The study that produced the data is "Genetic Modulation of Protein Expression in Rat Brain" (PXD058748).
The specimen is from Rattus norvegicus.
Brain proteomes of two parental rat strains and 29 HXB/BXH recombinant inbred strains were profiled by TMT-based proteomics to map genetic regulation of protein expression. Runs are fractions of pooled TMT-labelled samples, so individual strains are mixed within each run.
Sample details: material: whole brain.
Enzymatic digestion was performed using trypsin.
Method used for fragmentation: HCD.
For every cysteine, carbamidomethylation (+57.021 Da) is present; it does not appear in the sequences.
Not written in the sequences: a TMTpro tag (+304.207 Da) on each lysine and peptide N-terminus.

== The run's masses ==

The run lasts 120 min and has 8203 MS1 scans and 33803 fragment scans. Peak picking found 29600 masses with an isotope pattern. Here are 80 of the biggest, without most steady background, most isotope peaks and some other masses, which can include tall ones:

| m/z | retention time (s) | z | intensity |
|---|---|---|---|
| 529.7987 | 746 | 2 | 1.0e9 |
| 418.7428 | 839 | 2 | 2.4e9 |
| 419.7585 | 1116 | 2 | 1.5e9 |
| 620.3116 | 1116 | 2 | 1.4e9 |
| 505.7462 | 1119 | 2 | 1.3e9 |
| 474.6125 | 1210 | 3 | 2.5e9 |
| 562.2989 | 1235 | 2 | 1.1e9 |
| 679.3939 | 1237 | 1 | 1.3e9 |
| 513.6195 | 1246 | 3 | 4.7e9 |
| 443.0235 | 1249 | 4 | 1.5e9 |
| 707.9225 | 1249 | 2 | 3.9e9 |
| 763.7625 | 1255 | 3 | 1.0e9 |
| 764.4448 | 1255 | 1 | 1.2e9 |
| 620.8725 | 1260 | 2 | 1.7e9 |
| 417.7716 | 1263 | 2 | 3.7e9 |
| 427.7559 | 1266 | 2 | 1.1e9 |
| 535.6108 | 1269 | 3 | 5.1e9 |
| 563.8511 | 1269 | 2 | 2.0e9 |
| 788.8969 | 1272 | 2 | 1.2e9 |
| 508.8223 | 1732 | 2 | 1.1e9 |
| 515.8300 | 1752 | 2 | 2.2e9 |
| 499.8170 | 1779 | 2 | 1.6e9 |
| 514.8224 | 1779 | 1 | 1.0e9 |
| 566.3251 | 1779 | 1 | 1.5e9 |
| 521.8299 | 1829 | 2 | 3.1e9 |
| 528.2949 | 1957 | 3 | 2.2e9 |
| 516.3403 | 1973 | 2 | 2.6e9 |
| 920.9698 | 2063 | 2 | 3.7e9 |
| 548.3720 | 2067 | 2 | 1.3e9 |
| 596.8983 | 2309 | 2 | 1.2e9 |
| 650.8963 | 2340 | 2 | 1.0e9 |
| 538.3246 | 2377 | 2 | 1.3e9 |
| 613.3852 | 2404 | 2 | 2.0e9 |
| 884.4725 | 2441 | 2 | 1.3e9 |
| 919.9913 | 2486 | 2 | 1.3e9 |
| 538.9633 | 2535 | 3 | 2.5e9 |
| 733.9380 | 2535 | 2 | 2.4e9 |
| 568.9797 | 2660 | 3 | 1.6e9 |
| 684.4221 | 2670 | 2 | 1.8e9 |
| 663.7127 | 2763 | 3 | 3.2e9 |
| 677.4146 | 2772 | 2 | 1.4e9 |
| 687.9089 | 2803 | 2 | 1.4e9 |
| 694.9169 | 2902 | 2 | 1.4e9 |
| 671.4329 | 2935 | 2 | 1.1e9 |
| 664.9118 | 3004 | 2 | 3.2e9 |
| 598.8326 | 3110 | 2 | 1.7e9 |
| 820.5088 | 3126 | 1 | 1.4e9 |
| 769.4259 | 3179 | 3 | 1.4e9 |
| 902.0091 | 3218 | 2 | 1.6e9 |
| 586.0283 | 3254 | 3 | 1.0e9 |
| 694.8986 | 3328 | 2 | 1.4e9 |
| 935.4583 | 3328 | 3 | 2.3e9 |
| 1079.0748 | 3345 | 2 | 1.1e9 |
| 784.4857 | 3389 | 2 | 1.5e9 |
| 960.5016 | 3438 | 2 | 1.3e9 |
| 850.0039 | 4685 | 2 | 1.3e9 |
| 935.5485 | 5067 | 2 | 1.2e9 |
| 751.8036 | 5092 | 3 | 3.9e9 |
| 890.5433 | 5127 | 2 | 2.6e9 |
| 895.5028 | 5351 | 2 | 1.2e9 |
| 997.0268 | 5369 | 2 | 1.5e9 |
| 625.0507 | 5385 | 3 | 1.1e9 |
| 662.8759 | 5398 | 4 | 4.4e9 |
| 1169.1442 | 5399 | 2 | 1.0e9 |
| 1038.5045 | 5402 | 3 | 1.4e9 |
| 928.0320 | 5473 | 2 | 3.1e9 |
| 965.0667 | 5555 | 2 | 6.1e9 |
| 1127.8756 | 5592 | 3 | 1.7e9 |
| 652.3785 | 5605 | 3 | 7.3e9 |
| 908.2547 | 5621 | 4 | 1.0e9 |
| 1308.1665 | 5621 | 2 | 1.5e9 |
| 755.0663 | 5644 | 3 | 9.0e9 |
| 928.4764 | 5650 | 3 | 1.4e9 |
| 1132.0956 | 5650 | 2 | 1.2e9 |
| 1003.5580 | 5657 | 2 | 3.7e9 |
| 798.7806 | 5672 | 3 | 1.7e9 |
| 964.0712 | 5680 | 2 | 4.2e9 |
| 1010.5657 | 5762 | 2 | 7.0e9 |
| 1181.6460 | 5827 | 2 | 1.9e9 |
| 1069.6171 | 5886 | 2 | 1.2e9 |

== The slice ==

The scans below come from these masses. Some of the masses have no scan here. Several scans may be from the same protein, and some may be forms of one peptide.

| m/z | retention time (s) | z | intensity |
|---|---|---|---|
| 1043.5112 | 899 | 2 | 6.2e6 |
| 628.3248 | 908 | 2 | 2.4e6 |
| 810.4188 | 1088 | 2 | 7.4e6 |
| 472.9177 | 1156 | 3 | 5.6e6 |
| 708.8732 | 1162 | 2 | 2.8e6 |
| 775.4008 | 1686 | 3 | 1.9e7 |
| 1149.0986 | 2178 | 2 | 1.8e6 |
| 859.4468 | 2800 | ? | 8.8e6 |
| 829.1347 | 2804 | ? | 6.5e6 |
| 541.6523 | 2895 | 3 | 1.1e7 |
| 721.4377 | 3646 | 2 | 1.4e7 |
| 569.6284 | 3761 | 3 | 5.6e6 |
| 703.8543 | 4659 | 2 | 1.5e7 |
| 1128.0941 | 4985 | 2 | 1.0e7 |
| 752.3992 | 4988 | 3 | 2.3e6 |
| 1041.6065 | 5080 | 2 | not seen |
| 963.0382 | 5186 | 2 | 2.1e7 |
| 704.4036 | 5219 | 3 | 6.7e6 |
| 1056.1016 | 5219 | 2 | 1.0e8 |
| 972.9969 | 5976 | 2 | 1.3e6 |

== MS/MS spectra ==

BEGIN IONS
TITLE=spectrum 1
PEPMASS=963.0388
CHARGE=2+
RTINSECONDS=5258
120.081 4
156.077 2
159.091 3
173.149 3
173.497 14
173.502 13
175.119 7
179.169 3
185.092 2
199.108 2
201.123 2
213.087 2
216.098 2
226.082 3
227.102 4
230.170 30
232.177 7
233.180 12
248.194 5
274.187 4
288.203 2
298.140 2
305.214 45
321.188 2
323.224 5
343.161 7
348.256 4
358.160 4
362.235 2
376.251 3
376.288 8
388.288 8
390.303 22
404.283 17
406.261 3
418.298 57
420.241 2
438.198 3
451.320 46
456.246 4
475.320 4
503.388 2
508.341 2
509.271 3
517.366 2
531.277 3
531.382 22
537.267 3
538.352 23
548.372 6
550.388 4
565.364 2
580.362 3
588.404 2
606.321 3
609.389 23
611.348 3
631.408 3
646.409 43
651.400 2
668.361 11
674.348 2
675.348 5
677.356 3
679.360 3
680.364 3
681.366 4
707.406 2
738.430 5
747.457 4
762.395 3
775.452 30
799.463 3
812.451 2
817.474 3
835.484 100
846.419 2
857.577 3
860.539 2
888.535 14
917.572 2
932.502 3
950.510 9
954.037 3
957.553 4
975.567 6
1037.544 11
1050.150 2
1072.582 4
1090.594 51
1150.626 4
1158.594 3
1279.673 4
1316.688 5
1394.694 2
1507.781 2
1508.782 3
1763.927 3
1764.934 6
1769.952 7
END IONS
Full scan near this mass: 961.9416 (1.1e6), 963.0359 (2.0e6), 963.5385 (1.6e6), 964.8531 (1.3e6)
Peak identities:
451.320	y1 +K
538.352	y2 +S
609.389	y3 +A
738.430	y4 +E
835.484	y5 +P
950.510	y6 +D
1037.544	y7 +S
1150.626	y8 +L
1279.673	y9 +E
1394.694	y10 +D
1507.781	y11 +L
418.298	b1 +L
531.382	b2 +L
646.409	b3 +D
775.452	b4 +E
888.535	b5 +L
975.567	b6 +S
1090.594	b7 +D
1316.688	b9 +PE
817.474	y5-H2O
932.502	y6-H2O
957.553	b6-H2O
1072.582	b7-H2O
390.303	a1
503.388	a2
747.457	a4
860.539	a5
954.037	precursor-H2O^2
185.092	internal DP-CO
199.108	internal PE-CO
201.123	internal LS
213.087	internal DP
227.102	internal PE
298.140	internal PEA
358.160	internal LDE
305.214	tag ion
1508.782	y11 isotope
Likeliest peptide: LLDELSDPEASK (99%)
Source protein: Dmx-like 2 (Dmxl2, F1M3W5)

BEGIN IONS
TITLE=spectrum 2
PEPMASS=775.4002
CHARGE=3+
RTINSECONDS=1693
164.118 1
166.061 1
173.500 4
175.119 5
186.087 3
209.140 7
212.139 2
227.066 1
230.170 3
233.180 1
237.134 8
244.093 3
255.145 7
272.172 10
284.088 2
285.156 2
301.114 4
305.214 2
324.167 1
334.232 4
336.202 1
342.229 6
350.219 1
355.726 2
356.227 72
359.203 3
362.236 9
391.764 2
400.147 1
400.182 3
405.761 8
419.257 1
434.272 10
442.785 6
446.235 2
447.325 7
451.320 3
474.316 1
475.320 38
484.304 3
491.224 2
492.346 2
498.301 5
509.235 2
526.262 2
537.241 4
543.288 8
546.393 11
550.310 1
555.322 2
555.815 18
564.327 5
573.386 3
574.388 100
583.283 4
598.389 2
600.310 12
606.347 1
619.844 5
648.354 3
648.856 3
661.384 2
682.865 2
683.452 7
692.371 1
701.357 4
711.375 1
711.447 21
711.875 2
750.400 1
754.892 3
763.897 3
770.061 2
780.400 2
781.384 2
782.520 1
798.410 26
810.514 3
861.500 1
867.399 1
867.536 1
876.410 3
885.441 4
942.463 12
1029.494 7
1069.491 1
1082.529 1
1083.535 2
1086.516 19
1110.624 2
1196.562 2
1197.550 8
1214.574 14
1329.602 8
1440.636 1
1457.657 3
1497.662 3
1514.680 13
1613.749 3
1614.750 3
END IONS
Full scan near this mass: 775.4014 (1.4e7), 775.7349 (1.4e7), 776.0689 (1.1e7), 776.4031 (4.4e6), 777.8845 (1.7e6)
Peak identities:
175.119	y1 +R
272.172	y2 +P
359.203	y3 +S
446.235	y4 +S
543.288	y5 +P
600.310	y6 +G
701.357	y7 +T
798.410	y8 +P
885.441	y9 +S
942.463	y10 +G
1029.494	y11 +S
1086.516	y12 +G
1214.574	y13 +Q
1329.602	y14 +D
1457.657	y15 +Q
1514.680	y16 +G
1613.749	y17 +V
362.236	b1 +G
475.320	b2 +L
574.388	b3 +V
711.447	b4 +H
356.227	b4^2
810.514	b5 +V
405.761	b5^2
867.536	b6 +G
434.272	b6^2
498.301	b7^2 +Q
1110.624	b8 +D
555.815	b8^2
619.844	b9^2 +Q
648.354	b10^2 +G
763.897	b13^2 +SGS
255.145	y2-NH3
526.262	y5-NH3
583.283	y6-NH3
780.400	y8-H2O
781.384	y8-NH3
1069.491	y12-NH3
1196.562	y13-H2O
1197.550	y13-NH3
1440.636	y15-NH3
1497.662	y16-NH3
867.399	y18-NH3^2
682.865	b11-H2O^2
711.375	b12-H2O^2
711.875	b12-NH3^2
754.892	b13-H2O^2
447.325	a2
546.393	a3
683.452	a4
782.520	a5
186.087	internal GQ
209.140	internal VH-CO
237.134	internal VH
244.093	internal QD
285.156	internal VGQ
301.114	internal GQD
336.202	internal VHV
350.219	internal LVH
400.182	internal VGQD
305.214	tag ion
648.856	b10^2 isotope
1614.750	y17 isotope
Likeliest peptide: GLVHVGQDQGSGSPTGPSSPR (99%)
Source protein: Mitochondrial potassium channel (Ccdc51, Q5PPN7)

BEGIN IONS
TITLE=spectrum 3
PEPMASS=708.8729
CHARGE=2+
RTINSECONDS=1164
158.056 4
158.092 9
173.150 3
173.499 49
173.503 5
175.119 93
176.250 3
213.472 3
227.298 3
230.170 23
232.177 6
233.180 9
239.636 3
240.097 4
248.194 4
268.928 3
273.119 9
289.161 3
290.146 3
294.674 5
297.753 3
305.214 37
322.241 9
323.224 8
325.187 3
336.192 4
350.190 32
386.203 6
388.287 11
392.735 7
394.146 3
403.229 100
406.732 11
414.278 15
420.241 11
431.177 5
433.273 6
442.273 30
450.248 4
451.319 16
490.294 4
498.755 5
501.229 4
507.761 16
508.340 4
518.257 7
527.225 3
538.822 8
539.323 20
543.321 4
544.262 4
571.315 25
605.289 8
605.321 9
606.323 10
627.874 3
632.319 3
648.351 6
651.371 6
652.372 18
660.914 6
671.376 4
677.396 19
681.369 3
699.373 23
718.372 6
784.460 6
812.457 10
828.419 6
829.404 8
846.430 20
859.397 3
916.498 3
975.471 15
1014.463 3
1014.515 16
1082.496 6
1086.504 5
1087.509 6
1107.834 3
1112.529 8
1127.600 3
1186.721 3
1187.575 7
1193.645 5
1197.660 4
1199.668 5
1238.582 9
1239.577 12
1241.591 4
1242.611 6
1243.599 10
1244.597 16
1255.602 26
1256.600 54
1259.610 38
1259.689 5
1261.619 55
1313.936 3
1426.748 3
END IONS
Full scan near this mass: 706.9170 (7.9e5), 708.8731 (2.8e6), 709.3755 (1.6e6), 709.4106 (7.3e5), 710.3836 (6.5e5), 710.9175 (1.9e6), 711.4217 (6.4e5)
Peak identities:
175.119	y1 +R
290.146	y2 +D
403.229	y3 +L
518.257	y4 +D
605.289	y5 +S
718.372	y6 +I
846.430	y7 +Q
975.471	y8 +E
442.273	b1 +H
571.315	b2 +E
699.373	b3 +Q
812.457	b4 +I
406.732	b4^2
450.248	b5^2 +S
1014.515	b6 +D
507.761	b6^2
1127.600	b7 +L
158.092	y1-NH3
273.119	y2-NH3
386.203	y3-NH3
501.229	y4-NH3
828.419	y7-H2O
829.404	y7-NH3
681.369	b3-H2O
498.755	b6-H2O^2
414.278	a1
543.321	a2
671.376	a3
784.460	a4
431.177	internal SDLD
305.214	tag ion
Likeliest peptide: HEQISDLDR (99%)
Source protein: Tripeptidyl-peptidase 2 (Tpp2, Q64560)

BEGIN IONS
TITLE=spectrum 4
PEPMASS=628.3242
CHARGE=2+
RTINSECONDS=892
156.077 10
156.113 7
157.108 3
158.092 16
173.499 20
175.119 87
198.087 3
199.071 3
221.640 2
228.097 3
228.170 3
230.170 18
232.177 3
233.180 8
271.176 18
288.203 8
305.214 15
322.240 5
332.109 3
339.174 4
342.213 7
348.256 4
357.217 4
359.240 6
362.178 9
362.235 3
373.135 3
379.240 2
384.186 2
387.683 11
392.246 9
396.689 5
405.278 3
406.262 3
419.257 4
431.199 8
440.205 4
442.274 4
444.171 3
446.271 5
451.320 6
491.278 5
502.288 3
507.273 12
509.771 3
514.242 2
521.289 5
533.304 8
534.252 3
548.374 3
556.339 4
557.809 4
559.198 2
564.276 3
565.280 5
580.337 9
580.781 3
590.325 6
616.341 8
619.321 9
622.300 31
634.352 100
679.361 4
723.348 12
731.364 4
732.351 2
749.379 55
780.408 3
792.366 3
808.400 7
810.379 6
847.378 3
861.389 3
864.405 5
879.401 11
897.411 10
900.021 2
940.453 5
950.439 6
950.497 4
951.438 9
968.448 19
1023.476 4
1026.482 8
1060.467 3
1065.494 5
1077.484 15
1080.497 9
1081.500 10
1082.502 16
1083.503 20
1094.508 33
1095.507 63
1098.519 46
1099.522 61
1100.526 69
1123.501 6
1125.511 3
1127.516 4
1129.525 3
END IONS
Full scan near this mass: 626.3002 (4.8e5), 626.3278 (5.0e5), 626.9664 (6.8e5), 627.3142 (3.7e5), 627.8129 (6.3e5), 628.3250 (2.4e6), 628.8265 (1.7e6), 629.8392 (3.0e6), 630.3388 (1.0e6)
Peak identities:
175.119	y1 +R
288.203	y2 +L
359.240	y3 +A
446.271	y4 +S
533.304	y5 +S
634.352	y6 +T
749.379	y7 +D
864.405	y8 +D
392.246	b1 +S
507.273	b2 +D
622.300	b3 +D
723.348	b4 +T
810.379	b5 +S
897.411	b6 +S
968.448	b7 +A
157.108	y1-H2O
158.092	y1-NH3
271.176	y2-NH3
342.213	y3-NH3
616.341	y6-H2O
731.364	y7-H2O
732.351	y7-NH3
847.378	y8-NH3
792.366	b5-H2O
879.401	b6-H2O
950.439	b7-H2O
940.453	a7
619.321	precursor-H2O^2
332.109	internal DDT
305.214	tag ion
Likeliest peptide: SDDTSSALR (99%)
Source protein: FAS-associated death domain protein (Fadd, Q8R2E7)

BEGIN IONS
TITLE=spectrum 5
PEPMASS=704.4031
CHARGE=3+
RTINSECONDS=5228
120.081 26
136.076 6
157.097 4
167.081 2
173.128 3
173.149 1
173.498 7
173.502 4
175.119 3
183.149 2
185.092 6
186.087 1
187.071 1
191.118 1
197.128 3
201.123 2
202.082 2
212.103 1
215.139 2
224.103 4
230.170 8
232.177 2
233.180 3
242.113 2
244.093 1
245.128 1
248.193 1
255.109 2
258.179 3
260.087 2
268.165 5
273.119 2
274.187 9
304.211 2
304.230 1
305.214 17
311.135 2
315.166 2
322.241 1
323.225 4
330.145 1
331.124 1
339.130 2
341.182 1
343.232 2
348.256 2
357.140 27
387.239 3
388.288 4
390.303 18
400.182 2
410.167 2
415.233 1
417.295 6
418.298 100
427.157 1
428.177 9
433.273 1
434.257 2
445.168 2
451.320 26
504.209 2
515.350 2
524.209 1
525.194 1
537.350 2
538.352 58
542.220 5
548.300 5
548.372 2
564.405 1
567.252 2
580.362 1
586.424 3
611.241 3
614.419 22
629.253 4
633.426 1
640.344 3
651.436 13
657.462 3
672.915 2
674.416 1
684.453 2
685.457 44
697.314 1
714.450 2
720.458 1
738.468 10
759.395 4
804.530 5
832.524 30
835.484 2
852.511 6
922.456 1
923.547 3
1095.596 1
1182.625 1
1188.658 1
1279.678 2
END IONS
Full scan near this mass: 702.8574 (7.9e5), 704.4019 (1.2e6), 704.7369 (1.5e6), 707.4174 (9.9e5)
Peak identities:
451.320	y1 +K
538.352	y2 +S
651.436	y3 +L
738.468	y4 +S
852.511	y5 +N
923.547	y6 +A
1095.596	y8 +GD
548.300	y8^2
1182.625	y9 +S
1279.678	y10 +P
640.344	y10^2
418.298	b1 +I
515.350	b2 +P
614.419	b3 +V
685.457	b4 +A
832.524	b5 +F
1188.658	b9
633.426	y3-H2O
720.458	y4-H2O
835.484	y5-NH3
390.303	a1
586.424	a3
657.462	a4
804.530	a5
157.097	internal PS-CO
167.081	internal PS-H2O
173.128	internal SL-CO
185.092	internal PS
186.087	internal AN
187.071	internal DA
197.128	internal PV
201.123	internal SL
202.082	internal NS
224.103	internal PSG-H2O
242.113	internal PSG
244.093	internal GDA
245.128	internal FP
255.109	internal ANS-H2O
260.087	internal SGD
268.165	internal PVA
273.119	internal ANS
315.166	internal NSL
331.124	internal SGDA
357.140	internal PSGD
415.233	internal PVAF
428.177	internal PSGDA
542.220	internal PSGDAN
120.081	imm F
305.214	tag ion
Likeliest peptide: IPVAFPSGDANSLSK (99%)
Source protein: Dmx-like 2 (Dmxl2, F1M3W5)

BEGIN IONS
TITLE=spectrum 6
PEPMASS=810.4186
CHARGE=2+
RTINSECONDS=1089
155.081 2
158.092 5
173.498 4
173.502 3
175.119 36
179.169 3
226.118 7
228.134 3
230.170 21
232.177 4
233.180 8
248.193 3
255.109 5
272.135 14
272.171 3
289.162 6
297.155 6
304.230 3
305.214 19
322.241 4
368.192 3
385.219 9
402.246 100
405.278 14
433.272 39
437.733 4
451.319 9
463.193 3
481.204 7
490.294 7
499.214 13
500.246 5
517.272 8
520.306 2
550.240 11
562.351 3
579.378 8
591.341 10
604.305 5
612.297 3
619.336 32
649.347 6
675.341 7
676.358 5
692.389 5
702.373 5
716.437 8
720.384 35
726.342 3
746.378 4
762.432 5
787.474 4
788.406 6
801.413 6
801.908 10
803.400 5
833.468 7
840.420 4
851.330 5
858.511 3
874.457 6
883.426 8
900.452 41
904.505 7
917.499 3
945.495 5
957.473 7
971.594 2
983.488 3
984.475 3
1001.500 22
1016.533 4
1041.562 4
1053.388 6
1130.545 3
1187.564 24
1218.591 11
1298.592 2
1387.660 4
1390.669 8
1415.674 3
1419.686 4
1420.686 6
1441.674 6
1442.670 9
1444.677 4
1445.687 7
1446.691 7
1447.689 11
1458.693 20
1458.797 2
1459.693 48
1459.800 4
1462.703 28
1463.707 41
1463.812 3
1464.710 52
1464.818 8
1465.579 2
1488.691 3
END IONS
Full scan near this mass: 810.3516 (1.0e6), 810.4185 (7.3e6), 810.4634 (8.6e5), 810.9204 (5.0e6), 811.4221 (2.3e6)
Peak identities:
175.119	y1 +R
289.162	y2 +N
402.246	y3 +L
517.272	y4 +D
604.305	y5 +S
675.341	y6 +A
746.378	y7 +A
803.400	y8 +G
900.452	y9 +P
1001.500	y10 +T
1130.545	y11 +E
1187.564	y12 +G
433.272	b1 +Q
490.294	b2 +G
619.336	b3 +E
720.384	b4 +T
874.457	b6 +PG
945.495	b7 +A
1016.533	b8 +A
1218.591	b10 +SD
158.092	y1-NH3
272.135	y2-NH3
385.219	y3-NH3
500.246	y4-NH3
883.426	y9-NH3
983.488	y10-H2O
984.475	y10-NH3
702.373	b4-H2O
405.278	a1
591.341	a3
692.389	a4
917.499	a7
801.413	precursor-H2O^2
801.908	precursor-NH3^2
155.081	internal PG
226.118	internal PGA
228.134	internal LN
297.155	internal PGAA
499.214	internal PGAASD
305.214	tag ion
Likeliest peptide: QGETPGAASDLNR (99%)
Source protein: Basement membrane-specific heparan sulfate proteoglycan core protein (Lama1, D4A409)

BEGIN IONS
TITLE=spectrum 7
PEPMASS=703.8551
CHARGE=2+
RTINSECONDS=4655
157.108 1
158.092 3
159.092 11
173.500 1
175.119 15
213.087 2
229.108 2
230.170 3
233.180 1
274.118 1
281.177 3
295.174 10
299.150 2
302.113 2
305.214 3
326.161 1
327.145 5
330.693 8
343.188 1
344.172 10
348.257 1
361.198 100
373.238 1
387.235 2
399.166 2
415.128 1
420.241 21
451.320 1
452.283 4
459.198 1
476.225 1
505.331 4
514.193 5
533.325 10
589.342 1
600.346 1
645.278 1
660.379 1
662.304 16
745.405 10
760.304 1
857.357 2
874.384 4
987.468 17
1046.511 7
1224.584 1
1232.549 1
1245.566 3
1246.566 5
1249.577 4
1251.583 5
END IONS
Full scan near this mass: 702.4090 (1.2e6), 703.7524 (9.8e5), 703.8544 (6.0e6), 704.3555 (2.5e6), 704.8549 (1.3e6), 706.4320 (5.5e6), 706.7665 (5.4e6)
Peak identities:
175.119	y1 +R
361.198	y2 +W
476.225	y3 +D
662.304	y4 +W
874.384	y6 +PD
987.468	y7 +L
420.241	b1 +D
533.325	b2 +L
745.405	b4 +PD
1046.511	b6 +WD
157.108	y1-H2O
158.092	y1-NH3
343.188	y2-H2O
344.172	y2-NH3
459.198	y3-NH3
645.278	y4-NH3
760.304	y5-NH3
857.357	y6-NH3
505.331	a2
213.087	internal PD
274.118	internal DW-CO
302.113	internal DW
399.166	internal PDW
514.193	internal PDWD
159.092	imm W
305.214	tag ion
Likeliest peptide: DLPDWDWR (99%)
Source protein: Ubiquitin carboxyl-terminal hydrolase CYLD (Cyld, Q66H62)

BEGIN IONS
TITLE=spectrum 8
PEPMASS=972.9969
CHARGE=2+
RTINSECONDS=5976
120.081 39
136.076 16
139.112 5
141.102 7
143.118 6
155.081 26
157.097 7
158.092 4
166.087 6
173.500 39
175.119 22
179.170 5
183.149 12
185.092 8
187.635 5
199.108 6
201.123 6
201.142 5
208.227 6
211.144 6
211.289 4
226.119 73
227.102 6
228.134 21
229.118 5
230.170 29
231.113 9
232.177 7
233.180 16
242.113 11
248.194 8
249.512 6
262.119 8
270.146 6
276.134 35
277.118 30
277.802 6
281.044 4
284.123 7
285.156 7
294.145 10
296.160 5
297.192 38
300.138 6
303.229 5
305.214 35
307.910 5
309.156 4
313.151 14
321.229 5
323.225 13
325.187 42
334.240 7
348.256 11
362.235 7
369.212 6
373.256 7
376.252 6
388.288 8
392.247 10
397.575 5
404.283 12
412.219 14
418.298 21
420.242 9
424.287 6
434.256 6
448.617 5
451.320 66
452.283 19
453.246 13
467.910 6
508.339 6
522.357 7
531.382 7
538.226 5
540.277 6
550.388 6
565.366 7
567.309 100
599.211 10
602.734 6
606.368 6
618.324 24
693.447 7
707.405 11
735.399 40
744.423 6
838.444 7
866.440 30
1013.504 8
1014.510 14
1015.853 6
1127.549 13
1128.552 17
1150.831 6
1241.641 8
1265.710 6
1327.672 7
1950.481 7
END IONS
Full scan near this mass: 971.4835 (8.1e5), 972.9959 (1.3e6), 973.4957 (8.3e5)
Peak identities:
166.087	y1 +F
294.145	y2 +Q
618.324	y6
452.283	b1 +F
567.309	b2 +D
735.399	b4 +PA
866.440	b5 +M
1013.504	b6 +F
1127.549	b7 +N
1327.672	b9 +IS
276.134	y2-H2O
277.118	y2-NH3
424.287	a1
707.405	a4
838.444	a5
226.119	internal PGA
228.134	internal GAV
242.113	internal SPG
284.123	internal DPA
300.138	internal PAM
313.151	internal SPGA
325.187	internal PGAV
412.219	internal NISP
453.246	internal PGAVQ
120.081	imm F
305.214	tag ion
1128.552	b7 isotope
Likeliest peptide: FDPAMFNISPGAVQF (95%)
Source protein: NudC domain containing 3 (Nudcd3, A0A8I6A4I4)

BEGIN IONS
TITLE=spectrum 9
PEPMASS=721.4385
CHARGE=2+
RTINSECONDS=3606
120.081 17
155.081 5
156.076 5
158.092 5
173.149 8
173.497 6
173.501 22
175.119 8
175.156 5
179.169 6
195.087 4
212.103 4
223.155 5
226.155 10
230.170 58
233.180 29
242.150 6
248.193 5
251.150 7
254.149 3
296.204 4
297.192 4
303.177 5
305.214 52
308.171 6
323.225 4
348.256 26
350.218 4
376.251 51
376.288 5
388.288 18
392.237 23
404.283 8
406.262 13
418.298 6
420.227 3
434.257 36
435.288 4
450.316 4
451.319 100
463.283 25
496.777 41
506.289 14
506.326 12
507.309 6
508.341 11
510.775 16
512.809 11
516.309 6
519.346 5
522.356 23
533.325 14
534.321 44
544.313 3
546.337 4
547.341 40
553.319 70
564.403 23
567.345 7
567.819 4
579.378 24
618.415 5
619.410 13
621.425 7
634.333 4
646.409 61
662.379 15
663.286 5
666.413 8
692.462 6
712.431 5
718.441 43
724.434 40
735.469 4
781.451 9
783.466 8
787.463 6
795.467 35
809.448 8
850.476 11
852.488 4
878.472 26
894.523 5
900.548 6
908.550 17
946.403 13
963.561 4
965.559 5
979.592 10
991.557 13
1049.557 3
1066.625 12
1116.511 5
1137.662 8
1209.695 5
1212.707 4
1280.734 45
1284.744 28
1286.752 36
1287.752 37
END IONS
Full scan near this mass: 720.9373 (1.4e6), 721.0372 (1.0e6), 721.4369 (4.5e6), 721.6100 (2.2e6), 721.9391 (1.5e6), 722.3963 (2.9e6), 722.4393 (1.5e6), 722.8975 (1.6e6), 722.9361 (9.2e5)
Peak identities:
451.319	y1 +K
564.403	y2 +L
724.434	y3 +C
795.467	y4 +A
908.550	y5 +L
979.592	y6 +A
1066.625	y7 +S
376.251	b1 +A
463.283	b2 +S
534.321	b3 +A
718.441	b5 +LA
878.472	b6 +C
991.557	b7 +L
516.309	b3-H2O
348.256	a1
435.288	a2
506.326	a3
850.476	a6
963.561	a7
712.431	precursor-H2O^2
305.214	tag ion
Likeliest peptide: ASALACLK (99%)
Source protein: Dihydrolipoyllysine-residue acetyltransferase component of pyruvate dehydrogenase complex, mitochondrial (Dlat, P08461)

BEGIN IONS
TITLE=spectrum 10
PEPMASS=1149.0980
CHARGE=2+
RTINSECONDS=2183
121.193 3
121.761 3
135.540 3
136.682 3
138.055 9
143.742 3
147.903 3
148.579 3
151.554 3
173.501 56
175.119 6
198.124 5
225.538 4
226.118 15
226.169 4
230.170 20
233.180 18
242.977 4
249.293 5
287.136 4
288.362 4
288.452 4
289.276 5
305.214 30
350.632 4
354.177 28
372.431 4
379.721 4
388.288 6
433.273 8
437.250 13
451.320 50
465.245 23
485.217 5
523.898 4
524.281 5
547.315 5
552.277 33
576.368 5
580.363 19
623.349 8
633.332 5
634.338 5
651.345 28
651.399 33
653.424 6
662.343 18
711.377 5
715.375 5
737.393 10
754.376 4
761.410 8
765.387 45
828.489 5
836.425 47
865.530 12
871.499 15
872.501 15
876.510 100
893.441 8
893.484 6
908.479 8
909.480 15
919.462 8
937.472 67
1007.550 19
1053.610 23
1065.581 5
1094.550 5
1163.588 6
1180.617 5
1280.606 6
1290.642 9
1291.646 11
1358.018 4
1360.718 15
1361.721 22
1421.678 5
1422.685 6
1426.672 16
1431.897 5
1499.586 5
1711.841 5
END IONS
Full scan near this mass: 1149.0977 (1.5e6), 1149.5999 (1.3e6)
Peak identities:
451.320	y1 +K
580.363	y2 +E
651.399	y3 +A
876.510	y5 +PQ
1007.550	y6 +M
1360.718	y9 +PQQ
465.245	b1 +C
552.277	b2 +S
651.345	b3 +V
765.387	b4 +N
836.425	b5 +A
937.472	b6 +T
1290.642	b9 +PQQ
1421.678	b10 +M
633.332	b3-H2O
919.462	b6-H2O
437.250	a1
524.281	a2
623.349	a3
737.393	a4
909.480	a6
198.124	internal PQ-CO
226.118	internal PQ
287.136	internal NAT
354.177	internal PQQ
485.217	internal PQQM
305.214	tag ion
1291.646	b9 isotope
1361.721	y9 isotope
1422.685	b10 isotope
Likeliest peptide: CSVNATPQQMPQAEK (99%)
Source protein: Presequence protease, mitochondrial (Pitrm1, A0A0G2K6D5)

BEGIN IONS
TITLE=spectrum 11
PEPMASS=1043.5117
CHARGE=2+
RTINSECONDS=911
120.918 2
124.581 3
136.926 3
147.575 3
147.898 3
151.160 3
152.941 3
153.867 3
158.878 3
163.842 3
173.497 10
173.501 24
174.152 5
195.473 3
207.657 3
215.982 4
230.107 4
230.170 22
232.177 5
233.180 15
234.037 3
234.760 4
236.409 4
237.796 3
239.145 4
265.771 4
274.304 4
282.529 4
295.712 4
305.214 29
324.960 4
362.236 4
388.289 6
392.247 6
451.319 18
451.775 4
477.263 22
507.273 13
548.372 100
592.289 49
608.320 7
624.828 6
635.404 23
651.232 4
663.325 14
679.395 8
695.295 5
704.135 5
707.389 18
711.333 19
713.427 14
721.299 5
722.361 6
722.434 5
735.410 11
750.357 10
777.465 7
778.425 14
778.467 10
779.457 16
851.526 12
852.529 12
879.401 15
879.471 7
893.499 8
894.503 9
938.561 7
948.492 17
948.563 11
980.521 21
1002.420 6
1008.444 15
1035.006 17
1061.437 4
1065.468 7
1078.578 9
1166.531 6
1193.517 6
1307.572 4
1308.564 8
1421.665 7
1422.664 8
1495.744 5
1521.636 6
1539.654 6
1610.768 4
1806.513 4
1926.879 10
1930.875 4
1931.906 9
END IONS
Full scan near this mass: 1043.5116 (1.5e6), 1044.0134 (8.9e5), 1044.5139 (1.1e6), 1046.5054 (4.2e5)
Peak identities:
451.319	y1 +K
548.372	y2 +P
635.404	y3 +S
722.434	y4 +S
779.457	y5 +G
893.499	y6 +N
1078.578	y8 +GQ
362.236	b1 +G
477.263	b2 +D
592.289	b3 +D
663.325	b4 +A
750.357	b5 +S
879.401	b6 +E
1008.444	b7 +E
1065.468	b8 +G
1193.517	b9 +Q
1307.572	b10 +N
1521.636	b13-NH3
722.361	a5
1035.006	precursor-NH3^2
305.214	tag ion
Likeliest peptide: GDDASEEGQNGSSPK (99%)
Source protein: Alpha-adducin (Add1, Q63028)

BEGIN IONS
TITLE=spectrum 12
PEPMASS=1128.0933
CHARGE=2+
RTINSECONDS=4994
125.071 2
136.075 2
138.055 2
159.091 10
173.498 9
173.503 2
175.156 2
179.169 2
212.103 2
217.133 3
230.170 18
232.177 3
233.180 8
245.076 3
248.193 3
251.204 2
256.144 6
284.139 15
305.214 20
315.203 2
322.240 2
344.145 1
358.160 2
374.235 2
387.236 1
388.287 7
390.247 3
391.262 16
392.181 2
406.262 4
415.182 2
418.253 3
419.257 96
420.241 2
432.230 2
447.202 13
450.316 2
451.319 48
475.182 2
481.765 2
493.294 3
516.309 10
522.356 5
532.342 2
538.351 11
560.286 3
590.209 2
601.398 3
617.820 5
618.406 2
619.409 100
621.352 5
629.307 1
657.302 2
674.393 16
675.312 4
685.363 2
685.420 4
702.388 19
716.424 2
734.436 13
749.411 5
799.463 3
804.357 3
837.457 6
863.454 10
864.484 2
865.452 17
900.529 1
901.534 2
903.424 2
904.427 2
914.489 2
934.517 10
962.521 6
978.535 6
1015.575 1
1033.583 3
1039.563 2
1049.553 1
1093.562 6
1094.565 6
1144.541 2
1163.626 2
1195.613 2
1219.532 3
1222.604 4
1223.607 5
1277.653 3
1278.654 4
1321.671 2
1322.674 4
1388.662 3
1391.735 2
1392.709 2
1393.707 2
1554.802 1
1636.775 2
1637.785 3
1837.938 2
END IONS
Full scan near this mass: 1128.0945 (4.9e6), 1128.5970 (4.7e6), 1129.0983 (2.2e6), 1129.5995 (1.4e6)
Peak identities:
451.319	y1 +K
522.356	y2 +A
619.409	y3 +P
734.436	y4 +D
934.517	y6 +AE
1033.583	y7 +V
1277.653	y9 +DE
419.257	b1 +N
516.309	b2 +P
702.388	b3 +W
865.452	b4 +Y
978.535	b5 +I
1093.562	b6 +D
1222.604	b7 +E
1321.671	b8 +V
1392.709	b9 +A
1636.775	b11 +ED
601.398	y3-H2O
716.424	y4-H2O
1015.575	y7-H2O
685.363	b3-NH3
391.262	a1
674.393	a3
837.457	a4
245.076	internal DE
256.144	internal PW-CO
284.139	internal PW
344.145	internal DEV
358.160	internal IDE
392.181	internal YID
415.182	internal DEVA
447.202	internal PWY
560.286	internal PWYI
675.312	internal PWYID
804.357	internal PWYIDE
136.075	imm Y
159.091	imm W
305.214	tag ion
1094.565	b6 isotope
1223.607	b7 isotope
1278.654	y9 isotope
1393.707	b9 isotope
1637.785	b11 isotope
Likeliest peptide: NPWYIDEVAEDPAK (99%)
Source protein: Ubiquitin carboxyl-terminal hydrolase CYLD (Cyld, Q66H62)
Further peaks fit a co-eluting peptide: TSQQNVSNASEGSTWNPFDDDNFSK, 3+, precursor 1128.53. Ions: b2 493.294, y2 538.351, b3 621.352, y3 685.420, b4 749.411, y4 799.463, b5 863.454, y5 914.489, b6 962.521, b7 1049.553, y7 1144.541, y9 1388.662

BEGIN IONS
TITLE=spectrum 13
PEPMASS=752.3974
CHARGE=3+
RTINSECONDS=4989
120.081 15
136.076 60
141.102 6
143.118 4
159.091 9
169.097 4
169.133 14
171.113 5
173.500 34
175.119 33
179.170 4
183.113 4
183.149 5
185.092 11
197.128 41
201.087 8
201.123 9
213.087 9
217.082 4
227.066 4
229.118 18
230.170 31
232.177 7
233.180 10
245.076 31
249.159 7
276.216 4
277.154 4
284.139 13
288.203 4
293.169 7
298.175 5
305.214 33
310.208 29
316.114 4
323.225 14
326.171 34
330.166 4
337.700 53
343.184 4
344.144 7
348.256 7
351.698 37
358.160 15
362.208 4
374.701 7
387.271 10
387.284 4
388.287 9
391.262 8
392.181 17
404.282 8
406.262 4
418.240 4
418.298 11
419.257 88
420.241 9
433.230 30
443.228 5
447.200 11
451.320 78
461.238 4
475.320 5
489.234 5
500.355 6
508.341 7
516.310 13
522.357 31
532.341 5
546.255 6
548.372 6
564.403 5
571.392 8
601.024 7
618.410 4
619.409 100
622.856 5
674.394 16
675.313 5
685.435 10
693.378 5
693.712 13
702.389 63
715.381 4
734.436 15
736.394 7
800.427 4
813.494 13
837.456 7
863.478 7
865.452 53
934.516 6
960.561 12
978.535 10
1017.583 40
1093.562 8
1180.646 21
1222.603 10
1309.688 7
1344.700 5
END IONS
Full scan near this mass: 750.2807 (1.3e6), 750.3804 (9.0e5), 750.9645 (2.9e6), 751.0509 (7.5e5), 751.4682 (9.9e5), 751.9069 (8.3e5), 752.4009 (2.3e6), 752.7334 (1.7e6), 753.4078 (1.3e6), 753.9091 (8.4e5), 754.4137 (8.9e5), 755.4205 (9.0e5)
The same neutral mass as scan 12, at another charge and at about the same time. Shared peaks include that scan's b5, b6, b7, y1, y2, y3, y4 and y6.
Peak identities:
451.320	y1 +K
522.357	y2 +A
619.409	y3 +P
310.208	y3^2
734.436	y4 +D
863.478	y5 +E
934.516	y6 +A
419.257	b1 +N
516.310	b2 +P
702.389	b3 +W
865.452	b4 +Y
978.535	b5 +I
1093.562	b6 +D
1222.603	b7 +E
391.262	a1
674.394	a3
837.456	a4
316.114	internal AED
344.144	internal DEV
358.160	internal IDE
392.181	internal YID
447.200	internal PWY
675.313	internal PWYID
136.076	imm Y
159.091	imm W
305.214	tag ion
Likeliest peptide: NPWYIDEVAEDPAK (99%)
Source protein: Ubiquitin carboxyl-terminal hydrolase CYLD (Cyld, Q66H62)

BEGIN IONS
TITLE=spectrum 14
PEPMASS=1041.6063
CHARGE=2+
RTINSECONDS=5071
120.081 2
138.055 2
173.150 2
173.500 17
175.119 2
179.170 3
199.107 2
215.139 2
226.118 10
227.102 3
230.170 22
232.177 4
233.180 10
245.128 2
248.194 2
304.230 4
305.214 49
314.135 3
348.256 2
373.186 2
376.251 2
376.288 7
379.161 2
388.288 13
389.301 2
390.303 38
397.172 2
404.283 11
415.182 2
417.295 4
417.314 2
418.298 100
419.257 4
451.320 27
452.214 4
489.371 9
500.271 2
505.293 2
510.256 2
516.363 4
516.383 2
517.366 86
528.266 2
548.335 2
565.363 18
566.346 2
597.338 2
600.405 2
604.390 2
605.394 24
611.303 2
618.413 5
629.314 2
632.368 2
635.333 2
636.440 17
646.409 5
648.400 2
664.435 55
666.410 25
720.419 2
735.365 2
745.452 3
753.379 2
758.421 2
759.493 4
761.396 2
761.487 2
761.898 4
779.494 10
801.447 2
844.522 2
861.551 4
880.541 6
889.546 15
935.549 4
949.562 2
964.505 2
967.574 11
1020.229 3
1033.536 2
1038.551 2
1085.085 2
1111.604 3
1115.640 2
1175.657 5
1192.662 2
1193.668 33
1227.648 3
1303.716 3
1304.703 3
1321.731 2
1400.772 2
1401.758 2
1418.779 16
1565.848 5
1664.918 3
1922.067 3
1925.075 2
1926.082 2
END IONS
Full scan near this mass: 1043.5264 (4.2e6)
Peak identities:
451.320	y1 +K
565.363	y2 +N
666.410	y3 +T
779.494	y4 +L
880.541	y5 +T
967.574	y6 +S
1193.668	y8 +PE
597.338	y8^2
1321.731	y9 +Q
1418.779	y10 +P
1565.848	y11 +F
1664.918	y12 +V
418.298	b1 +I
517.366	b2 +V
664.435	b3 +F
761.487	b4 +P
889.546	b5 +Q
1115.640	b7 +PE
1303.716	b9 +ST
548.335	y2-NH3
648.400	y3-H2O
949.562	y6-H2O
1175.657	y8-H2O
1304.703	y9-NH3
1400.772	y10-H2O
1401.758	y10-NH3
390.303	a1
489.371	a2
636.440	a3
861.551	a5
199.107	internal PE-CO
215.139	internal TL
226.118	internal PQ
227.102	internal PE
245.128	internal FP
314.135	internal PES
373.186	internal FPQ
415.182	internal PEST
452.214	internal PQPE
528.266	internal PESTL
629.314	internal PESTLT
120.081	imm F
305.214	tag ion
Likeliest peptide: IVFPQPESTLTNK (99%)
Source protein: PHD finger protein 20-like protein 1 (Phf20l1, Q4V9H5)

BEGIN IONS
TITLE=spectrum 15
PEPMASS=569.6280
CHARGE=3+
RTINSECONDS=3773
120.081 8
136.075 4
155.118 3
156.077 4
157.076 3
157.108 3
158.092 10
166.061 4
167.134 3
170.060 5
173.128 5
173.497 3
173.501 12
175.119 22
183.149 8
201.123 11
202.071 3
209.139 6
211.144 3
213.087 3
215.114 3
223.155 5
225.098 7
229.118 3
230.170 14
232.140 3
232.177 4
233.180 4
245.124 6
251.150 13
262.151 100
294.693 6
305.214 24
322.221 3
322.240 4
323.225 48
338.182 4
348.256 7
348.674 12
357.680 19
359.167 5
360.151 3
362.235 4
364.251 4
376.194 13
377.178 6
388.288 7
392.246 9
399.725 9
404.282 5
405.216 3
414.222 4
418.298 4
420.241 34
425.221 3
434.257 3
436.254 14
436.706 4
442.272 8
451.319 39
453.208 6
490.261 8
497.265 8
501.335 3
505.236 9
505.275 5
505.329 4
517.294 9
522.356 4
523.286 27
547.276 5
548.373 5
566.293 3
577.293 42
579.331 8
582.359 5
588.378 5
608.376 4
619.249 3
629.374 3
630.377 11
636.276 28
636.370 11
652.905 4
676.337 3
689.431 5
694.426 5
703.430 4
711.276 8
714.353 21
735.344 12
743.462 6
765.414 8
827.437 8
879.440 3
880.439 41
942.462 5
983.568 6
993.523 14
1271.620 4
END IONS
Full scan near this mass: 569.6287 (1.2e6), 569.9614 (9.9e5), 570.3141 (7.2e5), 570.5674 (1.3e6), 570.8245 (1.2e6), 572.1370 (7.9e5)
Peak identities:
175.119	y1 +R
262.151	y2 +S
377.178	y3 +D
490.261	y4 +L
577.293	y5 +S
714.353	y6 +H
357.680	y6^2
827.437	y7 +L
414.222	y7^2
942.462	y8 +D
1271.620	y11 +SLE
436.254	b1 +M
523.286	b2 +S
636.370	b3 +L
765.414	b4 +E
880.439	b5 +D
993.523	b6 +L
157.108	y1-H2O
158.092	y1-NH3
245.124	y2-NH3
359.167	y3-H2O
360.151	y3-NH3
348.674	y6-H2O^2
405.216	y7-H2O^2
505.275	b2-H2O
608.376	a3
173.128	internal SL-CO
201.123	internal SL
223.155	internal LH-CO
225.098	internal HS
229.118	internal DL
251.150	internal LH
338.182	internal LHS
453.208	internal DLHS
305.214	tag ion
Likeliest peptide: MSLEDLHSLDSR (99%)
Source protein: Ubiquitin carboxyl-terminal hydrolase CYLD (Cyld, Q66H62)

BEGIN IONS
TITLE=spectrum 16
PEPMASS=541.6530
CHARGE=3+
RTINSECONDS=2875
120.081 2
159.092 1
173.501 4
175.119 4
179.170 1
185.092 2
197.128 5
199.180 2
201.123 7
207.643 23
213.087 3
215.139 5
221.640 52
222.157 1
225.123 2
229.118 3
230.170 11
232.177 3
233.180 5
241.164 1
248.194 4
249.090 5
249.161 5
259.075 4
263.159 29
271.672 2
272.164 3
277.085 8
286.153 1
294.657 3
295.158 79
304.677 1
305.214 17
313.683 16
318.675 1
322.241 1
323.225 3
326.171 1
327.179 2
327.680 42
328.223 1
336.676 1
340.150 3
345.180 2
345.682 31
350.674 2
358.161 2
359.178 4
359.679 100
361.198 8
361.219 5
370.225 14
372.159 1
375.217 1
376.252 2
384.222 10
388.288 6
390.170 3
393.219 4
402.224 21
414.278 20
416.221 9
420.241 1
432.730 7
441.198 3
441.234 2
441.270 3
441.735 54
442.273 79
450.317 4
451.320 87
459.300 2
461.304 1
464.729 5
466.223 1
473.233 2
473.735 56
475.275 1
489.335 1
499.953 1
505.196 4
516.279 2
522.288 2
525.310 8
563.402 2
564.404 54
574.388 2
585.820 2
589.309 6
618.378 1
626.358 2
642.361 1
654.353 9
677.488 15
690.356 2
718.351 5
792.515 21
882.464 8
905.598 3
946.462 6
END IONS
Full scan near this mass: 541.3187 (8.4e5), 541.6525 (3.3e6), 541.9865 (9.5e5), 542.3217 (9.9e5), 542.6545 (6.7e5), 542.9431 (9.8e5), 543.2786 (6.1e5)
Peak identities:
451.320	y1 +K
564.404	y2 +I
677.488	y3 +I
792.515	y4 +D
905.598	y5 +I
442.273	b1 +H
221.640	b1^2
589.309	b2 +M[Oxidation]
295.158	b2^2
718.351	b3 +E
359.679	b3^2
416.221	b4^2 +I
946.462	b5 +D
473.735	b5^2
525.310	b2-CH4SO
286.153	b2-H2O^2
654.353	b3-CH4SO
350.674	b3-H2O^2
882.464	b5-CH4SO
464.729	b5-H2O^2
414.278	a1
690.356	a3
201.123	internal ID-CO
229.118	internal ID
249.090	internal M[Oxidation]E-CO
259.075	internal M[Oxidation]E-H2O
277.085	internal M[Oxidation]E
340.150	internal EID-H2O
358.161	internal EID
372.159	internal M[Oxidation]EI-H2O
390.170	internal M[Oxidation]EI
505.196	internal M[Oxidation]EID
305.214	tag ion
Likeliest peptide: HM[Oxidation]EIDIIK (99%)
Source protein: Similar to Vacuolar protein sorting 26 homolog (VPS26 protein homolog), isoform CRA_a (Vps26b, M0R4K2)

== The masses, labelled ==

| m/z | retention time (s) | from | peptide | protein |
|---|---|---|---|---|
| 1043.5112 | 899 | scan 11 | GDDASEEGQNGSSPK | Add1 |
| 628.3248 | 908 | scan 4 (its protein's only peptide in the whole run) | SDDTSSALR | Fadd (rests on one peptide) |
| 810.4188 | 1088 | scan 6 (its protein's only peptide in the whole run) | QGETPGAASDLNR | Lama1 (rests on one peptide) |
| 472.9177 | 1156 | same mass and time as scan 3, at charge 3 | HEQISDLDR | Tpp2 |
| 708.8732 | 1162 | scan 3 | HEQISDLDR | Tpp2 |
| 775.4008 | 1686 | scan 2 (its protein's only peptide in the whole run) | GLVHVGQDQGSGSPTGPSSPR | Ccdc51 (rests on one peptide) |
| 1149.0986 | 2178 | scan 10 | CSVNATPQQMPQAEK | Pitrm1 |
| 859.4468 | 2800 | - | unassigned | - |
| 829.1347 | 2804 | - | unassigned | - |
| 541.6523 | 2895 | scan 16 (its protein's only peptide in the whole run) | HM[Oxidation]EIDIIK | Vps26b (rests on one peptide) |
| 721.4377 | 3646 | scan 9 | ASALACLK | Dlat |
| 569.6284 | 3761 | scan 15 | MSLEDLHSLDSR | Cyld |
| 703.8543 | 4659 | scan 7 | DLPDWDWR | Cyld |
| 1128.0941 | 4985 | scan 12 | NPWYIDEVAEDPAK | Cyld |
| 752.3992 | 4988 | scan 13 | NPWYIDEVAEDPAK | Cyld |
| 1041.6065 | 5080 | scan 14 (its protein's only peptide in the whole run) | IVFPQPESTLTNK | Phf20l1 (rests on one peptide) |
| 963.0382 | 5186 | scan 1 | LLDELSDPEASK | Dmxl2 |
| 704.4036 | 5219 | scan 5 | IPVAFPSGDANSLSK | Dmxl2 |
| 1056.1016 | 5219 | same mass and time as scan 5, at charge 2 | IPVAFPSGDANSLSK | Dmxl2 |
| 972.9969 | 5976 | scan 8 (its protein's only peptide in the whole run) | FDPAMFNISPGAVQF | Nudcd3 (rests on one peptide) |

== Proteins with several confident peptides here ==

- Scans 1 and 5: 2 peptides of Dmx-like 2 (Dmxl2, F1M3W5). These scans cover residues 546-560 and 802-813 of its 3056 residues.
- Scans 7, 12, 13 and 15: 3 peptides of Ubiquitin carboxyl-terminal hydrolase CYLD (Cyld, Q66H62). These scans cover residues 370-383, 840-847 and 915-926 of its 953 residues.